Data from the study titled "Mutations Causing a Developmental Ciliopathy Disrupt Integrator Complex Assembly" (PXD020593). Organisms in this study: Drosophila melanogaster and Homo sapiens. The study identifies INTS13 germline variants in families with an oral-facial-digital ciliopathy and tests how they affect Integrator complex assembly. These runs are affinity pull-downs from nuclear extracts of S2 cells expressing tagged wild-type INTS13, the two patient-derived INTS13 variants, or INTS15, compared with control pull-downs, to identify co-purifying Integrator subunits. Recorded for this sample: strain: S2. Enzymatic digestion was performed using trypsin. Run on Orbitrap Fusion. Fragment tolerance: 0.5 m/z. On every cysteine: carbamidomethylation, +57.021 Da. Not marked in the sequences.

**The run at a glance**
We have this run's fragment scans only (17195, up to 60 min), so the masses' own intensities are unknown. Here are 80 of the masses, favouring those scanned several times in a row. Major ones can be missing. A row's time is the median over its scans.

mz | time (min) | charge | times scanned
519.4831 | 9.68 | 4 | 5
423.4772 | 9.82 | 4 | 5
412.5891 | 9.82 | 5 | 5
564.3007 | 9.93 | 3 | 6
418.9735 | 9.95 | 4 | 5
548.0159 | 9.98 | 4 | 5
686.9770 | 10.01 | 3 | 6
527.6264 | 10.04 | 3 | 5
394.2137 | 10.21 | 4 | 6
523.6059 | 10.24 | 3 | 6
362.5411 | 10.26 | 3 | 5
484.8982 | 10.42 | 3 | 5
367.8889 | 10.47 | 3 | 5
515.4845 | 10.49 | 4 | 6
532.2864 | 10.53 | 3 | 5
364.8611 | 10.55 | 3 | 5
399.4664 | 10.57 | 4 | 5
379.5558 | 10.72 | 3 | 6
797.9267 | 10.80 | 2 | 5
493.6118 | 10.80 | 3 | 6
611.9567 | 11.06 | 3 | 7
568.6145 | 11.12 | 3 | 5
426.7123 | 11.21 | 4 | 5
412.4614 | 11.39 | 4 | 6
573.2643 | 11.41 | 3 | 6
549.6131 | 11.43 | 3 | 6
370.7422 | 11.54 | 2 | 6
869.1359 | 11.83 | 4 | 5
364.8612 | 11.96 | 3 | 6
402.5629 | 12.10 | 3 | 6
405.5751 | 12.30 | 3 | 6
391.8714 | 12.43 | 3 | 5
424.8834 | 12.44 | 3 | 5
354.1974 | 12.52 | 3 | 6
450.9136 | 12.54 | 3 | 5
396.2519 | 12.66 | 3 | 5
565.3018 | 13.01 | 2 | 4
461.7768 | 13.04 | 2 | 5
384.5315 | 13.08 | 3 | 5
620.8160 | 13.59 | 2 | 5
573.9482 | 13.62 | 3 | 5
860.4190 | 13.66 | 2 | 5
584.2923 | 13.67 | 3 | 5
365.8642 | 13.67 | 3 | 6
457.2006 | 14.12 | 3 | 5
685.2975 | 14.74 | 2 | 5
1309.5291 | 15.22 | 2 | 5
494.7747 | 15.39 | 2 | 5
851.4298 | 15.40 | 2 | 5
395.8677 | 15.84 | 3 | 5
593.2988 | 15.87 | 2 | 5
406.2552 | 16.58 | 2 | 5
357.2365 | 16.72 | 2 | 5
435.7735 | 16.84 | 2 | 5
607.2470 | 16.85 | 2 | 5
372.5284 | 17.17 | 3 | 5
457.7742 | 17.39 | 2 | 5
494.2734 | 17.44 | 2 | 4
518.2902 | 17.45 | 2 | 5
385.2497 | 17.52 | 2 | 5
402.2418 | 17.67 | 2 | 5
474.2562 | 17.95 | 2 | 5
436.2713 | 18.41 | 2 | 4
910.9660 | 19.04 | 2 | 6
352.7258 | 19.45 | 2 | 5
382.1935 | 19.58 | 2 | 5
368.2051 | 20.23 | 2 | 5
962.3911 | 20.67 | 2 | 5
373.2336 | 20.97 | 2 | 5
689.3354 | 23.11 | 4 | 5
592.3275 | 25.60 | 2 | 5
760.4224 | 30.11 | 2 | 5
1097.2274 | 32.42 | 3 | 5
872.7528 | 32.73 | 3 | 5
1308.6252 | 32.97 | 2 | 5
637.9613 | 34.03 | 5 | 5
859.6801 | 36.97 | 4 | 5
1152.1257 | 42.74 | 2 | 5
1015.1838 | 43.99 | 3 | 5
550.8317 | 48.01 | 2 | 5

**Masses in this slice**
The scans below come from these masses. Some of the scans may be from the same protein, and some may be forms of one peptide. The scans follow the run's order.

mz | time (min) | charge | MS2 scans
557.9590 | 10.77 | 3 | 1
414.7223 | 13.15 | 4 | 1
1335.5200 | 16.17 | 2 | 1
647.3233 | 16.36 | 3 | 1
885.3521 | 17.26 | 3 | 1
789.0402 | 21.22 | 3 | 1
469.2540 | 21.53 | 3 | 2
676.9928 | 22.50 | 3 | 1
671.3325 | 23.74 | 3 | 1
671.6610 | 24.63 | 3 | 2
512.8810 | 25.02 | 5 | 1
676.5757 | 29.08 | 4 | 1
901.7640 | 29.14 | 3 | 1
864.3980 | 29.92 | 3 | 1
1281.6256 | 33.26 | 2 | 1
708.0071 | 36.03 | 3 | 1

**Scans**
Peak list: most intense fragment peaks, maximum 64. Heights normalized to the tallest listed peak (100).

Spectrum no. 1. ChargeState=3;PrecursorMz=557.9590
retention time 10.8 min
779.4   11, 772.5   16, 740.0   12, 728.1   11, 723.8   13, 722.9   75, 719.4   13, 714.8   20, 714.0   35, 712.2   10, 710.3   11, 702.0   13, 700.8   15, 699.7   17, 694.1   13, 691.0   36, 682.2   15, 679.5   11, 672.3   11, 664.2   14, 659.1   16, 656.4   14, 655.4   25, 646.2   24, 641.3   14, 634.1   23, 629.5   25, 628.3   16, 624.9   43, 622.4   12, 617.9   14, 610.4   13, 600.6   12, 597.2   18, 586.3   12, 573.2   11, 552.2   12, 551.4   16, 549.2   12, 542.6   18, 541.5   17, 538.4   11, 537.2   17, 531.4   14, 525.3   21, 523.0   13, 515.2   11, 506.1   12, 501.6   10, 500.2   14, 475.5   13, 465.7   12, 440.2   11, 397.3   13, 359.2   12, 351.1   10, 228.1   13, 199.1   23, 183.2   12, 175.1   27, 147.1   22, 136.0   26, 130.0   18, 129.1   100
Fragment assignments:
175.1,y1
228.1,b2
440.2,b7^2
465.7,y7^2
523.0,y8^2
531.4,y4
573.2,y9^2
628.3,b5 or y5-H2O
646.2,y5
714.0,y11-H2O^2
722.9,y11^2
772.5,y12^2
Leading candidate: KVWLTNHM[Oxidation]DEVKR 99%

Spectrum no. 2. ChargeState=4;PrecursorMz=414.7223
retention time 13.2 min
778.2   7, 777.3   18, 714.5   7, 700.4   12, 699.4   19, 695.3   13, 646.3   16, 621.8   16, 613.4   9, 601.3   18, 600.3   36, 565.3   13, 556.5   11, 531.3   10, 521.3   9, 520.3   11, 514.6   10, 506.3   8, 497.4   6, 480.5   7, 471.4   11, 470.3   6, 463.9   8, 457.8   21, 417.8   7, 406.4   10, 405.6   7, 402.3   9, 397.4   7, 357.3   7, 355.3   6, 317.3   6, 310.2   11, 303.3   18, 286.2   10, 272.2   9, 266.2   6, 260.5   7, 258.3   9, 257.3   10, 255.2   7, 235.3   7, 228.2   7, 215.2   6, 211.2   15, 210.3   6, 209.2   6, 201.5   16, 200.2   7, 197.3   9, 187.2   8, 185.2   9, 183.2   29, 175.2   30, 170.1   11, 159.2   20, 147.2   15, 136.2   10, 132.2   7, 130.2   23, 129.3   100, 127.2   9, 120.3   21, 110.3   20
Against scan 1, the neutral mass is about 16.00 Da lighter. The peaks in common include scan 1's b2, y1, y4 and y5. Shifted by that mass, divided by the ion's charge: scan 1's y7^2 to 457.8, y9^2 to 565.3.
Fragment assignments:
159.2,Imm-W
175.2,y1
200.2,a2
210.3,b2-H2O
211.2,b2-NH3
228.2,b2
266.2,y4^2
286.2,y2-NH3
303.3,y2
402.3,y3
457.8,y7^2
531.3,y4
565.3,y9^2
600.3,a5
621.8,y10^2
646.3,y5
777.3,y6
778.2,y6+i
Leading candidate: KVWLTNHMDEVKR 99%

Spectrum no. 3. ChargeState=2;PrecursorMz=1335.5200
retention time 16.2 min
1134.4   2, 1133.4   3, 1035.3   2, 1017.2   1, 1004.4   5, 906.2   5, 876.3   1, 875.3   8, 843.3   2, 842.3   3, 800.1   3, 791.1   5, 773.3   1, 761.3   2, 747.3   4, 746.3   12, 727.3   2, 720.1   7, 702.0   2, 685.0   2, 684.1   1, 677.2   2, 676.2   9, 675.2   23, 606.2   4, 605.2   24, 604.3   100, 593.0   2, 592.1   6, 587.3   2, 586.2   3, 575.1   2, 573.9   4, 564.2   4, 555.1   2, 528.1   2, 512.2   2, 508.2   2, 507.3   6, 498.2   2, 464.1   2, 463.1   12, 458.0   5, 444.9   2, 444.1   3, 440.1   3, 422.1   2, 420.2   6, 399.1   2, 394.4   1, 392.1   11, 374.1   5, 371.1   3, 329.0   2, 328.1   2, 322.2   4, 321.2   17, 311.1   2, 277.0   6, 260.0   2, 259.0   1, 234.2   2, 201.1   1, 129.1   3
Fragment assignments:
129.1,y1-H2O
234.2,y2
259.0,b2-H2O
260.0,b2-NH3
277.0,b2
321.2,y3
374.1,b3-H2O
392.1,b3
420.2,y4
463.1,b4
464.1,b4+i
507.3,y5
508.2,y5+i
564.2,a5
586.2,y6-H2O
592.1,b5
593.0,b5+i
604.3,y6
605.2,y6+i
675.2,y7
676.2,y7+i
720.1,b6
746.3,y8
747.3,y8+i
875.3,y9
876.3,y9+i
906.2,b8
1004.4,y10
1035.3,b9
1133.4,y11
1134.4,y11+i
Leading candidate: M[Oxidation]EDAEQADEEDEEEEEAAPSVSSK 99%

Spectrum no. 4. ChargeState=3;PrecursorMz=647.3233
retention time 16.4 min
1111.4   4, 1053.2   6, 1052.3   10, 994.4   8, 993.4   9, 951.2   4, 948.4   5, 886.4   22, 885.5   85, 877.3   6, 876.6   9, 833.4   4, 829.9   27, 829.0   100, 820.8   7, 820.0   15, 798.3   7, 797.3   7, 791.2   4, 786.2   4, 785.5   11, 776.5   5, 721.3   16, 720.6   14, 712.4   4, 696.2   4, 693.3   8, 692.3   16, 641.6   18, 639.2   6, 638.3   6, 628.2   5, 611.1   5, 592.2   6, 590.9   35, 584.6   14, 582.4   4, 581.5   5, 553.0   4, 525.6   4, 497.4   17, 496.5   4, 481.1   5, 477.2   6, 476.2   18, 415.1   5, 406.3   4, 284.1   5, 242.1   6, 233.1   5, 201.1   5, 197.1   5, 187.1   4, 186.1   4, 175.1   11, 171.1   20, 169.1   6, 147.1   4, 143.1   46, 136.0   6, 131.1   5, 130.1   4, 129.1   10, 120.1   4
Fragment assignments:
136.0,Imm-Y
143.1,a2
171.1,b2
175.1,y1
284.1,b3
476.2,y4
477.2,y4+i
590.9,y14^3 or y5
641.6,prec-H2O^3
692.3,y6
693.3,y6+i
721.3,y11^2
785.5,y12^2
820.0,y13-H2O^2
829.0,y13^2
876.6,y14-H2O^2
885.5,y14^2
948.4,b8
1111.4,b9
Leading candidate: GIISEYREYHTDTTVR 99%

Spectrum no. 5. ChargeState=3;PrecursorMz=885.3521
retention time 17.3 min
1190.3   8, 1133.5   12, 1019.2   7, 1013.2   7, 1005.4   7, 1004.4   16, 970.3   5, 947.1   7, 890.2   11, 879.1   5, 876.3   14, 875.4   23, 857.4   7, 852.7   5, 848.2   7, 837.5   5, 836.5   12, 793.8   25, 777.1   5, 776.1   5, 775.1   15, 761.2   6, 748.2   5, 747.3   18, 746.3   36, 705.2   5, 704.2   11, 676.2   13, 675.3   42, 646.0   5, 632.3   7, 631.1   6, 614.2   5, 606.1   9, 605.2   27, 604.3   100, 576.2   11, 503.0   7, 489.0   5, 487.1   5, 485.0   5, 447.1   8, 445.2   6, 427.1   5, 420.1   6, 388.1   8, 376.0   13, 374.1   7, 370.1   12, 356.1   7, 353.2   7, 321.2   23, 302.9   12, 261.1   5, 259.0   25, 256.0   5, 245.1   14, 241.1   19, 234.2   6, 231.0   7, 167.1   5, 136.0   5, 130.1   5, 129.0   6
Relative to scan 3, this peptide measures about 15.99 Da lighter. The peaks in common include that scan's y3, y4, y6, y7, y8, y9, y10 and y11. Shifted by that mass: scan 3's b2 to 261.1, b3 to 376.0, b4 to 447.1, b5 to 576.2, b6 to 704.2.
Fragment assignments:
129.0,y1-H2O
234.2,y2
261.1,b2
302.9,y6^2
321.2,y3
376.0,b3
388.1,b7^2
420.1,y4
447.1,b4
576.2,b5
604.3,y6
605.2,y6+i
675.3,y7
676.2,y7+i
704.2,b6
705.2,b6+i
746.3,y8
761.2,b13^2
775.1,b7
776.1,b7+i
857.4,y9-H2O
875.4,y9
876.3,y9+i
890.2,b8 or b15^2
1004.4,y10
1005.4,y10+i
1019.2,b9
1133.5,y11
Leading candidate: MEDAEQADEEDEEEEEAAPSVSSK 99%

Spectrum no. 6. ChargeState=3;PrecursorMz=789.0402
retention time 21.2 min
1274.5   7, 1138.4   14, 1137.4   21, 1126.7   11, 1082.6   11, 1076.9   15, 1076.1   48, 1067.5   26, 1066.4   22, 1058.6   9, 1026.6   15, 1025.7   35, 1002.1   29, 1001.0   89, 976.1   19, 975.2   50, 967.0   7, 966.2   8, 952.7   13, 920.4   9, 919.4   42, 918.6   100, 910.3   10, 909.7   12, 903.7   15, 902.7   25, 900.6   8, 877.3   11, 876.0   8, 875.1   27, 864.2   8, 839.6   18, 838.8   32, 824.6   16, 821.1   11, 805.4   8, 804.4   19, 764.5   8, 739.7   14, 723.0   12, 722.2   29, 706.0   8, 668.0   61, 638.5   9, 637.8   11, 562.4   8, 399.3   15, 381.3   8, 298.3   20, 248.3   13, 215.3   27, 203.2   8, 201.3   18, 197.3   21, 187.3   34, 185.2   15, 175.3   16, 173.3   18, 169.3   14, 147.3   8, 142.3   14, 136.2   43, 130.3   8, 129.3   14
Fragment assignments:
175.3,y1
187.3,a2
215.3,b2
399.3,b4-H2O
562.4,y4
637.8,y10^2
804.4,y6
805.4,y6+i
824.6,y13^2
875.1,y14^2
902.7,b16^2
918.6,y15^2
975.2,y16^2
1025.7,y17^2
1066.4,y8
1076.1,y18^2
1126.7,y19^2
1137.4,y9
1138.4,y9+i
1274.5,y10
Leading candidate: LTTTLSTNQMHAFDQNNCLR 99%

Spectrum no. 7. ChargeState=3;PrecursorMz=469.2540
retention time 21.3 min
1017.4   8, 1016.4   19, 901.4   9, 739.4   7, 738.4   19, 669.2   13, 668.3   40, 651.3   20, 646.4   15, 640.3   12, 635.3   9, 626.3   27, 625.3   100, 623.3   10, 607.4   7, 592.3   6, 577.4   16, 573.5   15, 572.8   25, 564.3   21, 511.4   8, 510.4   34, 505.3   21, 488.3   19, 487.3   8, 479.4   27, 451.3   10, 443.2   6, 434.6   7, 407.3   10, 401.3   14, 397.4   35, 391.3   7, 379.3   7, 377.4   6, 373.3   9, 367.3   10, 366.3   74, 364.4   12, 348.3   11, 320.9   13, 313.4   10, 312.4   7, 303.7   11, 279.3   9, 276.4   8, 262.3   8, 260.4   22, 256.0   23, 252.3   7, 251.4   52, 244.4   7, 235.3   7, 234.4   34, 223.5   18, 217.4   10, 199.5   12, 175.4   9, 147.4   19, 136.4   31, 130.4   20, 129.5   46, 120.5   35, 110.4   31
Fragment assignments:
110.4,Imm-H
120.5,Imm-F
136.4,Imm-Y
256.0,y4^2
260.4,y2
262.3,b2
313.4,y5^2
373.3,b3-NH3
379.3,y3-H2O
391.3,b6^2
397.4,y3
451.3,y7^2
487.3,b4-H2O
488.3,b4-NH3
505.3,b4 or b8^2
510.4,y4
511.4,y4+i
572.8,y9^2
607.4,y5-H2O
625.3,y5
626.3,y5+i
646.4,y10^2
668.3,b5
669.2,b5+i
738.4,y6
739.4,y6+i
901.4,y7
1016.4,y8
1017.4,y8+i
Leading candidate: NFKDYIDLHIK 99%

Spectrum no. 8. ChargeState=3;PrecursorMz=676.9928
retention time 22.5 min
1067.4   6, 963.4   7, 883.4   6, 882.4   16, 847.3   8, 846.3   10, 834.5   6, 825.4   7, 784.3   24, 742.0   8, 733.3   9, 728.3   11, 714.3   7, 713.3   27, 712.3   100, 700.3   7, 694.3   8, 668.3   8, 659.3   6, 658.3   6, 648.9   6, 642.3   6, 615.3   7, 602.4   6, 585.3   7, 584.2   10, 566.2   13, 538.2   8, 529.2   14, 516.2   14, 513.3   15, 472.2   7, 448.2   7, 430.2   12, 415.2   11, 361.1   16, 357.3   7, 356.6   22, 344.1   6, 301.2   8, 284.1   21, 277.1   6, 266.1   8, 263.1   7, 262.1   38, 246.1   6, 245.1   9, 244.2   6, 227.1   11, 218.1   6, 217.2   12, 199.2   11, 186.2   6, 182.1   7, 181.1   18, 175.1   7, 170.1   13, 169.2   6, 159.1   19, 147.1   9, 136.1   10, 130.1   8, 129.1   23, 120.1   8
Fragment assignments:
129.1,y1-H2O
147.1,y1
159.1,Imm-W
181.1,b3^2
245.1,b2-NH3
262.1,b2
266.1,y2-H2O
284.1,y2
344.1,b3-NH3
356.6,y10^3 or y6^2
361.1,b3
415.2,y3
430.2,b4-H2O
448.2,b4
516.2,y4
529.2,b5-H2O
615.3,y5
648.9,y12^2
659.3,b12^2
694.3,y6-H2O
712.3,y6
713.3,y6+i
733.3,b6
742.0,y13^2
825.4,y7
847.3,b7
882.4,y8
883.4,y8+i
1067.4,y10
Leading candidate: NM[Oxidation]VSVWNN[Deamidated]GQGIPVTMHK 85%; NM[Oxidation]VSVWN[Deamidated]NGQGIPVTMHK 10%

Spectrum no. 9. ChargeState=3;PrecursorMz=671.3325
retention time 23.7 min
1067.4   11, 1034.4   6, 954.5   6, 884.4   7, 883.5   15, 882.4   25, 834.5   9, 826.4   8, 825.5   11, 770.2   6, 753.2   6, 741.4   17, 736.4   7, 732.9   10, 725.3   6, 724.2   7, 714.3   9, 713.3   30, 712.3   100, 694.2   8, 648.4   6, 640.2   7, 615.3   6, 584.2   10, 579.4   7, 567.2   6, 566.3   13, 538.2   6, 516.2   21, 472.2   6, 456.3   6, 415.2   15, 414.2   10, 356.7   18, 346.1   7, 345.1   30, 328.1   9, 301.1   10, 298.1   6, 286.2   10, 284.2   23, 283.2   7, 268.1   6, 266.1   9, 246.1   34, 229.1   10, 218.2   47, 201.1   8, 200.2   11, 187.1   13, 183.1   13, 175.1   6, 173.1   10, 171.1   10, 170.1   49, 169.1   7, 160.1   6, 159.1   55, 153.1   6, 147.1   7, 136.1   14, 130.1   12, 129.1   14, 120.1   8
Against scan 8, this peptide measures about 16.98 Da lighter. Recurring here: that scan's y2, y3, y4, y5, y6, y8, y10 and y12^2.
Fragment assignments:
129.1,y1-H2O
147.1,y1
159.1,Imm-W
218.2,a2
229.1,b2-NH3
246.1,b2
266.1,y2-H2O or b5^2
284.2,y2
328.1,b3-NH3
345.1,b3
356.7,y6^2 or y10^3
414.2,b4-H2O
415.2,y3
516.2,y4
615.3,y5
648.4,y12^2
712.3,y6
713.3,y6+i
741.4,y13^2
825.5,y7 or y15-H2O^2
834.5,y15^2
882.4,y8
883.5,y8+i
1067.4,y10
Leading candidate: NMVSVWNNGQGIPVTMHK 99%

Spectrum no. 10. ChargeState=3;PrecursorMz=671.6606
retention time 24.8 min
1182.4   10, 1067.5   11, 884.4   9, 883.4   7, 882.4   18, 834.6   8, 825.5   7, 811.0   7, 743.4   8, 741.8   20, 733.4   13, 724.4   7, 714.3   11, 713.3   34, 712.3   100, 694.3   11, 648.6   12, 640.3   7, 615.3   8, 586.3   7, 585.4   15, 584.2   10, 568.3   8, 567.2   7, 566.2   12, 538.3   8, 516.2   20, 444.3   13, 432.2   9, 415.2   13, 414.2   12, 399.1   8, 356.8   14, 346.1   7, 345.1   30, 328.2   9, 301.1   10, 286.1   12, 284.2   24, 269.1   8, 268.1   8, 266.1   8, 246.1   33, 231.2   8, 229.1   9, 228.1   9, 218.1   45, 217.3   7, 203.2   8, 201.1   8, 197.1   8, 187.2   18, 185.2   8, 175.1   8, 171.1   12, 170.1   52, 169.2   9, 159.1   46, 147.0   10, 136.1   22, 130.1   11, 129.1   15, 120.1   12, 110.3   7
Against scan 9, the neutral mass is about 0.98 Da heavier. Recurring here: scan 9's y2, y3, y4, y5, y6, y8, y10 and y13^2.
Fragment assignments:
129.1,y1-H2O
147.0,y1
159.1,Imm-W
218.1,a2
228.1,b2-H2O
229.1,b2-NH3
246.1,b2
284.2,y2
328.2,b3-NH3
345.1,b3
356.8,y6^2 or y10^3
414.2,b4-H2O
415.2,y3
432.2,b4
516.2,y4
566.2,b10^2
615.3,y5
694.3,y6-H2O
712.3,y6
713.3,y6+i
741.8,y13^2
825.5,y7
882.4,y8
883.4,y8+i
884.4,y16^2
1067.5,y10
1182.4,y11
Leading candidate: NMVSVWNN[Deamidated]GQGIPVTMHK 90%; NMVSVWN[Deamidated]NGQGIPVTMHK 5%

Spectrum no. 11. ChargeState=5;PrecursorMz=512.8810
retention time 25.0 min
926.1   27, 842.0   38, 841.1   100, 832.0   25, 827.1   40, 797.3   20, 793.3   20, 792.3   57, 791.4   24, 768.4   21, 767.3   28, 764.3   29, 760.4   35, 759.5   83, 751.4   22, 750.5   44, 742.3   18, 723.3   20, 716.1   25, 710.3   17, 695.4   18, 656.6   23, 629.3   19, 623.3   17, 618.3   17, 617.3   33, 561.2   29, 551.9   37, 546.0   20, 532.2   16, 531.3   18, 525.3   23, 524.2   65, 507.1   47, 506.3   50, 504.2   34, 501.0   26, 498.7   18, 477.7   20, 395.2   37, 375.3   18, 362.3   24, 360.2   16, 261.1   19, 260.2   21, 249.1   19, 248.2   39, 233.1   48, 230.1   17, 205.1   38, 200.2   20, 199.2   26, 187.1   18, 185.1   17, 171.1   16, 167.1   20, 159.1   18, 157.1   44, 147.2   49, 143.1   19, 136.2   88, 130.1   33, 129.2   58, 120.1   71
Fragment assignments:
120.1,Imm-F
129.2,y1-H2O
136.2,Imm-Y
147.2,y1
199.2,b2-NH3
230.1,y2-H2O
248.2,y2
362.3,b6^2
395.2,y3
524.2,y4
525.3,y4+i
561.2,b14^3
623.3,y5 or y11^2
695.4,a6
710.3,y6
716.1,b12^2
723.3,b6
759.5,b13^2
767.3,y7
832.0,b14-H2O^2
841.1,b14^2
926.1,b16^2
Leading candidate: KSQLEHILLRPDSYIGSVEFTK 99%

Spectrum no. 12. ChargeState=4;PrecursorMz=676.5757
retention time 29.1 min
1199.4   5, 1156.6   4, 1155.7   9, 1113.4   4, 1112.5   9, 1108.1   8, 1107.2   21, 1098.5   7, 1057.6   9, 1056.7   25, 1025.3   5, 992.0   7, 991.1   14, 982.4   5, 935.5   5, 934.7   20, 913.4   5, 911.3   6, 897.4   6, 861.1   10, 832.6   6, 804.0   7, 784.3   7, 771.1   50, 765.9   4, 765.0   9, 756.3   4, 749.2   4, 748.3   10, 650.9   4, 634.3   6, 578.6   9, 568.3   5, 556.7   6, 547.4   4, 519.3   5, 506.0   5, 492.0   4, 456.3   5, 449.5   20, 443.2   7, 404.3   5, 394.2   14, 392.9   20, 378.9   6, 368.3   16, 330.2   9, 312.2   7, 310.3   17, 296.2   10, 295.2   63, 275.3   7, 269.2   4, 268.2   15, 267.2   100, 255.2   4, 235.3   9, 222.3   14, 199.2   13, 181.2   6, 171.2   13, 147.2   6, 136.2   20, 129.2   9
Fragment assignments:
129.2,y1-H2O or y2-H2O^2
136.2,Imm-Y
147.2,y1
267.2,a2
275.3,y2
295.2,b2
394.2,b3
404.3,y3
456.3,y7^2
519.3,y4
634.3,y5
650.9,y11^2
748.3,y6
749.2,y6+i
771.1,y20^3
832.6,y14^2
861.1,y15^2
911.3,y7
934.7,y16^2
991.1,y17^2
1025.3,y8
1056.7,y18^2
1107.2,y19^2
1112.5,y9
1113.4,y9+i
1155.7,y20^2
1199.4,y10
Leading candidate: MYVPTMIFGHLLTSSNYNDDEKK 99%

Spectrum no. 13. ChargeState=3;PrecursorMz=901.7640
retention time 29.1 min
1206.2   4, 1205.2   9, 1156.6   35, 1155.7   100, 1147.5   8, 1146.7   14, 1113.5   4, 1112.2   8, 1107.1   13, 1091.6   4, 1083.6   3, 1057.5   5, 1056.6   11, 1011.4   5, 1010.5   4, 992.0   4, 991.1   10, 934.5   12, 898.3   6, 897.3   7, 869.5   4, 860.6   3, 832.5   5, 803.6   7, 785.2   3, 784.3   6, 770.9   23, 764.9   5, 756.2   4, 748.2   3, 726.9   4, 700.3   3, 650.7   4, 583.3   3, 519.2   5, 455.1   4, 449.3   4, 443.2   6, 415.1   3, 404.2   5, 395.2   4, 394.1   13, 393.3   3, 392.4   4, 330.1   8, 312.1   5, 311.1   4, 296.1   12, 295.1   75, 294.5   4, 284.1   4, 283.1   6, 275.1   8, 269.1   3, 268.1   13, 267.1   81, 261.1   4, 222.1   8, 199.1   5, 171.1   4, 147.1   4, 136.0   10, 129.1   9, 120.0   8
Same neutral mass as scan 12, at another charge and at about the same time. Shared peaks include scan 12's y11^2, y14^2, y16^2, y17^2, y18^2, y19^2, y20^2 and y20^3.
Fragment assignments:
120.0,Imm-F
129.1,y1-H2O
136.0,Imm-Y
147.1,y1
267.1,a2
275.1,y2
295.1,b2
394.1,b3
395.2,b3+i
404.2,y3
519.2,y4
650.7,y11^2
748.2,y6
770.9,y20^3
832.5,y14^2
934.5,y16^2
991.1,y17^2
1056.6,y18^2
1107.1,y19^2
1146.7,y20-H2O^2
1155.7,y20^2
1205.2,y21^2
Leading candidate: MYVPTMIFGHLLTSSNYNDDEKK 99%

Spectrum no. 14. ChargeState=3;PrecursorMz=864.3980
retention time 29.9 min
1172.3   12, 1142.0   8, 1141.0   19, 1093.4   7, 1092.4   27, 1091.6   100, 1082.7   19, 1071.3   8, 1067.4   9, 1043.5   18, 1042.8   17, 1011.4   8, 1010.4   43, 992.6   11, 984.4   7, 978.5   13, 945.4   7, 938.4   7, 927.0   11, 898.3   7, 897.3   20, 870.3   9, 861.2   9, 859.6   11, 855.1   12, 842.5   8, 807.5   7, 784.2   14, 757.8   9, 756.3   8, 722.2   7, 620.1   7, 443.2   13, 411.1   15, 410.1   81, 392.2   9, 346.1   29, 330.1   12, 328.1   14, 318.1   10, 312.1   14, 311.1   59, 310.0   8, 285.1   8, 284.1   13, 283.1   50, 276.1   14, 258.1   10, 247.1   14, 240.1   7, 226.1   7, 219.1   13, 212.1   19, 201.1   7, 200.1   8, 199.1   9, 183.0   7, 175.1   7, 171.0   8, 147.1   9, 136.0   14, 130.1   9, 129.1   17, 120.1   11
Fragment assignments:
120.1,Imm-F
129.1,y1-H2O
136.0,Imm-Y
147.1,y1
258.1,y2-H2O
276.1,y2
283.1,a2
311.1,b2
392.2,b3-H2O or y6^2
410.1,b3
411.1,b3+i
620.1,y5
870.3,y15^2
897.3,y7
898.3,y7+i
927.0,y16^2
984.4,y8
992.6,y17^2
1071.3,y9
1091.6,y19^2
1141.0,y20^2
1172.3,y10
Leading candidate: M[Oxidation]YVPTMIFGHLLTSSNYNDDEK 99%

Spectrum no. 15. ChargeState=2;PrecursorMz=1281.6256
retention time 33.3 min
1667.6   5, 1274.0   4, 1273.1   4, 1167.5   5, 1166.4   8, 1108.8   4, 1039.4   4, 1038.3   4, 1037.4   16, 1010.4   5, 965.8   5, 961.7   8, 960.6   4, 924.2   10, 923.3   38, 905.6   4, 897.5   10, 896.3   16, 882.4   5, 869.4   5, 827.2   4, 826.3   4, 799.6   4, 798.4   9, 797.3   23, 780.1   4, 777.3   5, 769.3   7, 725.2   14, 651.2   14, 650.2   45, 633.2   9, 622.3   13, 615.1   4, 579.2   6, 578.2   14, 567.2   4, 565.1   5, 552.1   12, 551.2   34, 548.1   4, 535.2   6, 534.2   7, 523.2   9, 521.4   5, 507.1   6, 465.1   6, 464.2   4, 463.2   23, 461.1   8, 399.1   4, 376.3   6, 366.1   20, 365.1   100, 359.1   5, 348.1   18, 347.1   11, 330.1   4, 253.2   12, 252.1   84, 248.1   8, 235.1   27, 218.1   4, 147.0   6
Fragment assignments:
147.0,y1
235.1,b2-NH3
248.1,y2
252.1,b2
347.1,b3-H2O
348.1,b3-NH3
359.1,y3-NH3
365.1,b3
366.1,b3+i
463.2,y4
464.2,y4+i
523.2,a4
534.2,b4-NH3
551.2,b4
552.1,b4+i
578.2,y5
579.2,y5+i
622.3,a5
633.2,b5-NH3
650.2,b5
651.2,b5+i
725.2,y6
769.3,a6
797.3,b6
798.4,b6+i
826.3,y7
896.3,b7
897.5,b7+i
923.3,y8
924.2,y8+i
1010.4,b8
1037.4,y9
1038.3,y9+i
1166.4,y10
1167.5,y10+i
Leading candidate: NHLWVFVNCLIENPTFDSQTK 99%

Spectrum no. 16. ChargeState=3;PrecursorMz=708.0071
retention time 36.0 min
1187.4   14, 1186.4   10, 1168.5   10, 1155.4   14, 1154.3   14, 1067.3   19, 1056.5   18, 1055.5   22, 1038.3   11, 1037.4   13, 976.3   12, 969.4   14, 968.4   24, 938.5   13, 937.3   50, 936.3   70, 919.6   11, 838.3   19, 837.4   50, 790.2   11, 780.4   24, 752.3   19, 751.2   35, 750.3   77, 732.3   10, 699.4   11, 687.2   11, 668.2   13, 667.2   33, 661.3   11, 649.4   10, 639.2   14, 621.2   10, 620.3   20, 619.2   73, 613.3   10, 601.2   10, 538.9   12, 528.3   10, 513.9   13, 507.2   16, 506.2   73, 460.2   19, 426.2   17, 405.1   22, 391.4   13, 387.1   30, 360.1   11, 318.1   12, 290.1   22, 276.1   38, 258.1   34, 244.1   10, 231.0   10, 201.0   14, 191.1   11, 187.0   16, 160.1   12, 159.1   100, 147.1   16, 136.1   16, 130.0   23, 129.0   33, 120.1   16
Fragment assignments:
120.1,Imm-F
129.0,y1-H2O
136.1,Imm-Y
147.1,y1
159.1,Imm-W
258.1,b2-H2O or y2-H2O
276.1,y2 or b2
387.1,y3-H2O
405.1,y3
506.2,y4
507.2,y4+i
528.3,b9^2
601.2,y5-H2O
619.2,y5
620.3,y5+i
667.2,b5
668.2,b5+i
732.3,y6-H2O
750.3,y6
751.2,y6+i
780.4,b6
837.4,b7
838.3,b7+i
936.3,y7
937.3,y7+i
968.4,b8
969.4,b8+i
1055.5,b9
1056.5,b9+i
1067.3,y8
1154.3,y9
1168.5,b10-H2O
1186.4,b10
Leading candidate: KFDYLLGMSMWMLTEEK 99%

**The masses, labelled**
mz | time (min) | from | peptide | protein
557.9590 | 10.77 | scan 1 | KVWLTNHM[Oxidation]DEVKR | Top2
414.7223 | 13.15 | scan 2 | KVWLTNHMDEVKR | Top2
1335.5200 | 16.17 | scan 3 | M[Oxidation]EDAEQADEEDEEEEEAAPSVSSK | Top2
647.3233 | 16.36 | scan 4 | GIISEYREYHTDTTVR | Top2
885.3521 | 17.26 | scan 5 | MEDAEQADEEDEEEEEAAPSVSSK | Top2
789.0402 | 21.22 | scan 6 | LTTTLSTNQMHAFDQNNCLR | Top2
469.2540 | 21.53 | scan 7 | NFKDYIDLHIK | Top2
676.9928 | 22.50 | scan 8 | NM[Oxidation]VSVWNN[Deamidated]GQGIPVTMHK (site uncertain) | Top2
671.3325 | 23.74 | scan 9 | NMVSVWNNGQGIPVTMHK | Top2
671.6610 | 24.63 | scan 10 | NMVSVWNN[Deamidated]GQGIPVTMHK (site uncertain) | Top2
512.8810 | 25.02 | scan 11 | KSQLEHILLRPDSYIGSVEFTK | Top2
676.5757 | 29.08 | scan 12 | MYVPTMIFGHLLTSSNYNDDEKK | Top2
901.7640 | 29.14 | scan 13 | MYVPTMIFGHLLTSSNYNDDEKK | Top2
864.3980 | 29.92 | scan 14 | M[Oxidation]YVPTMIFGHLLTSSNYNDDEK | Top2
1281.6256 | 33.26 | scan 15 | NHLWVFVNCLIENPTFDSQTK | Top2
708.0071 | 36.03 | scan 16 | KFDYLLGMSMWMLTEEK | Top2

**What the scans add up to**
- Scans 1, 2, 3, 4, 5, 6, 7, 8, 9, 10, 11, 12, 13, 14, 15 and 16: 11 peptides of DNA topoisomerase 2 (Top2, P15348). These scans cover residues 17-38, 95-112, 116-138, 247-257, 339-359, 642-654, 932-947, 973-992, 1078-1101 and 1122-1138 of its 1447 residues.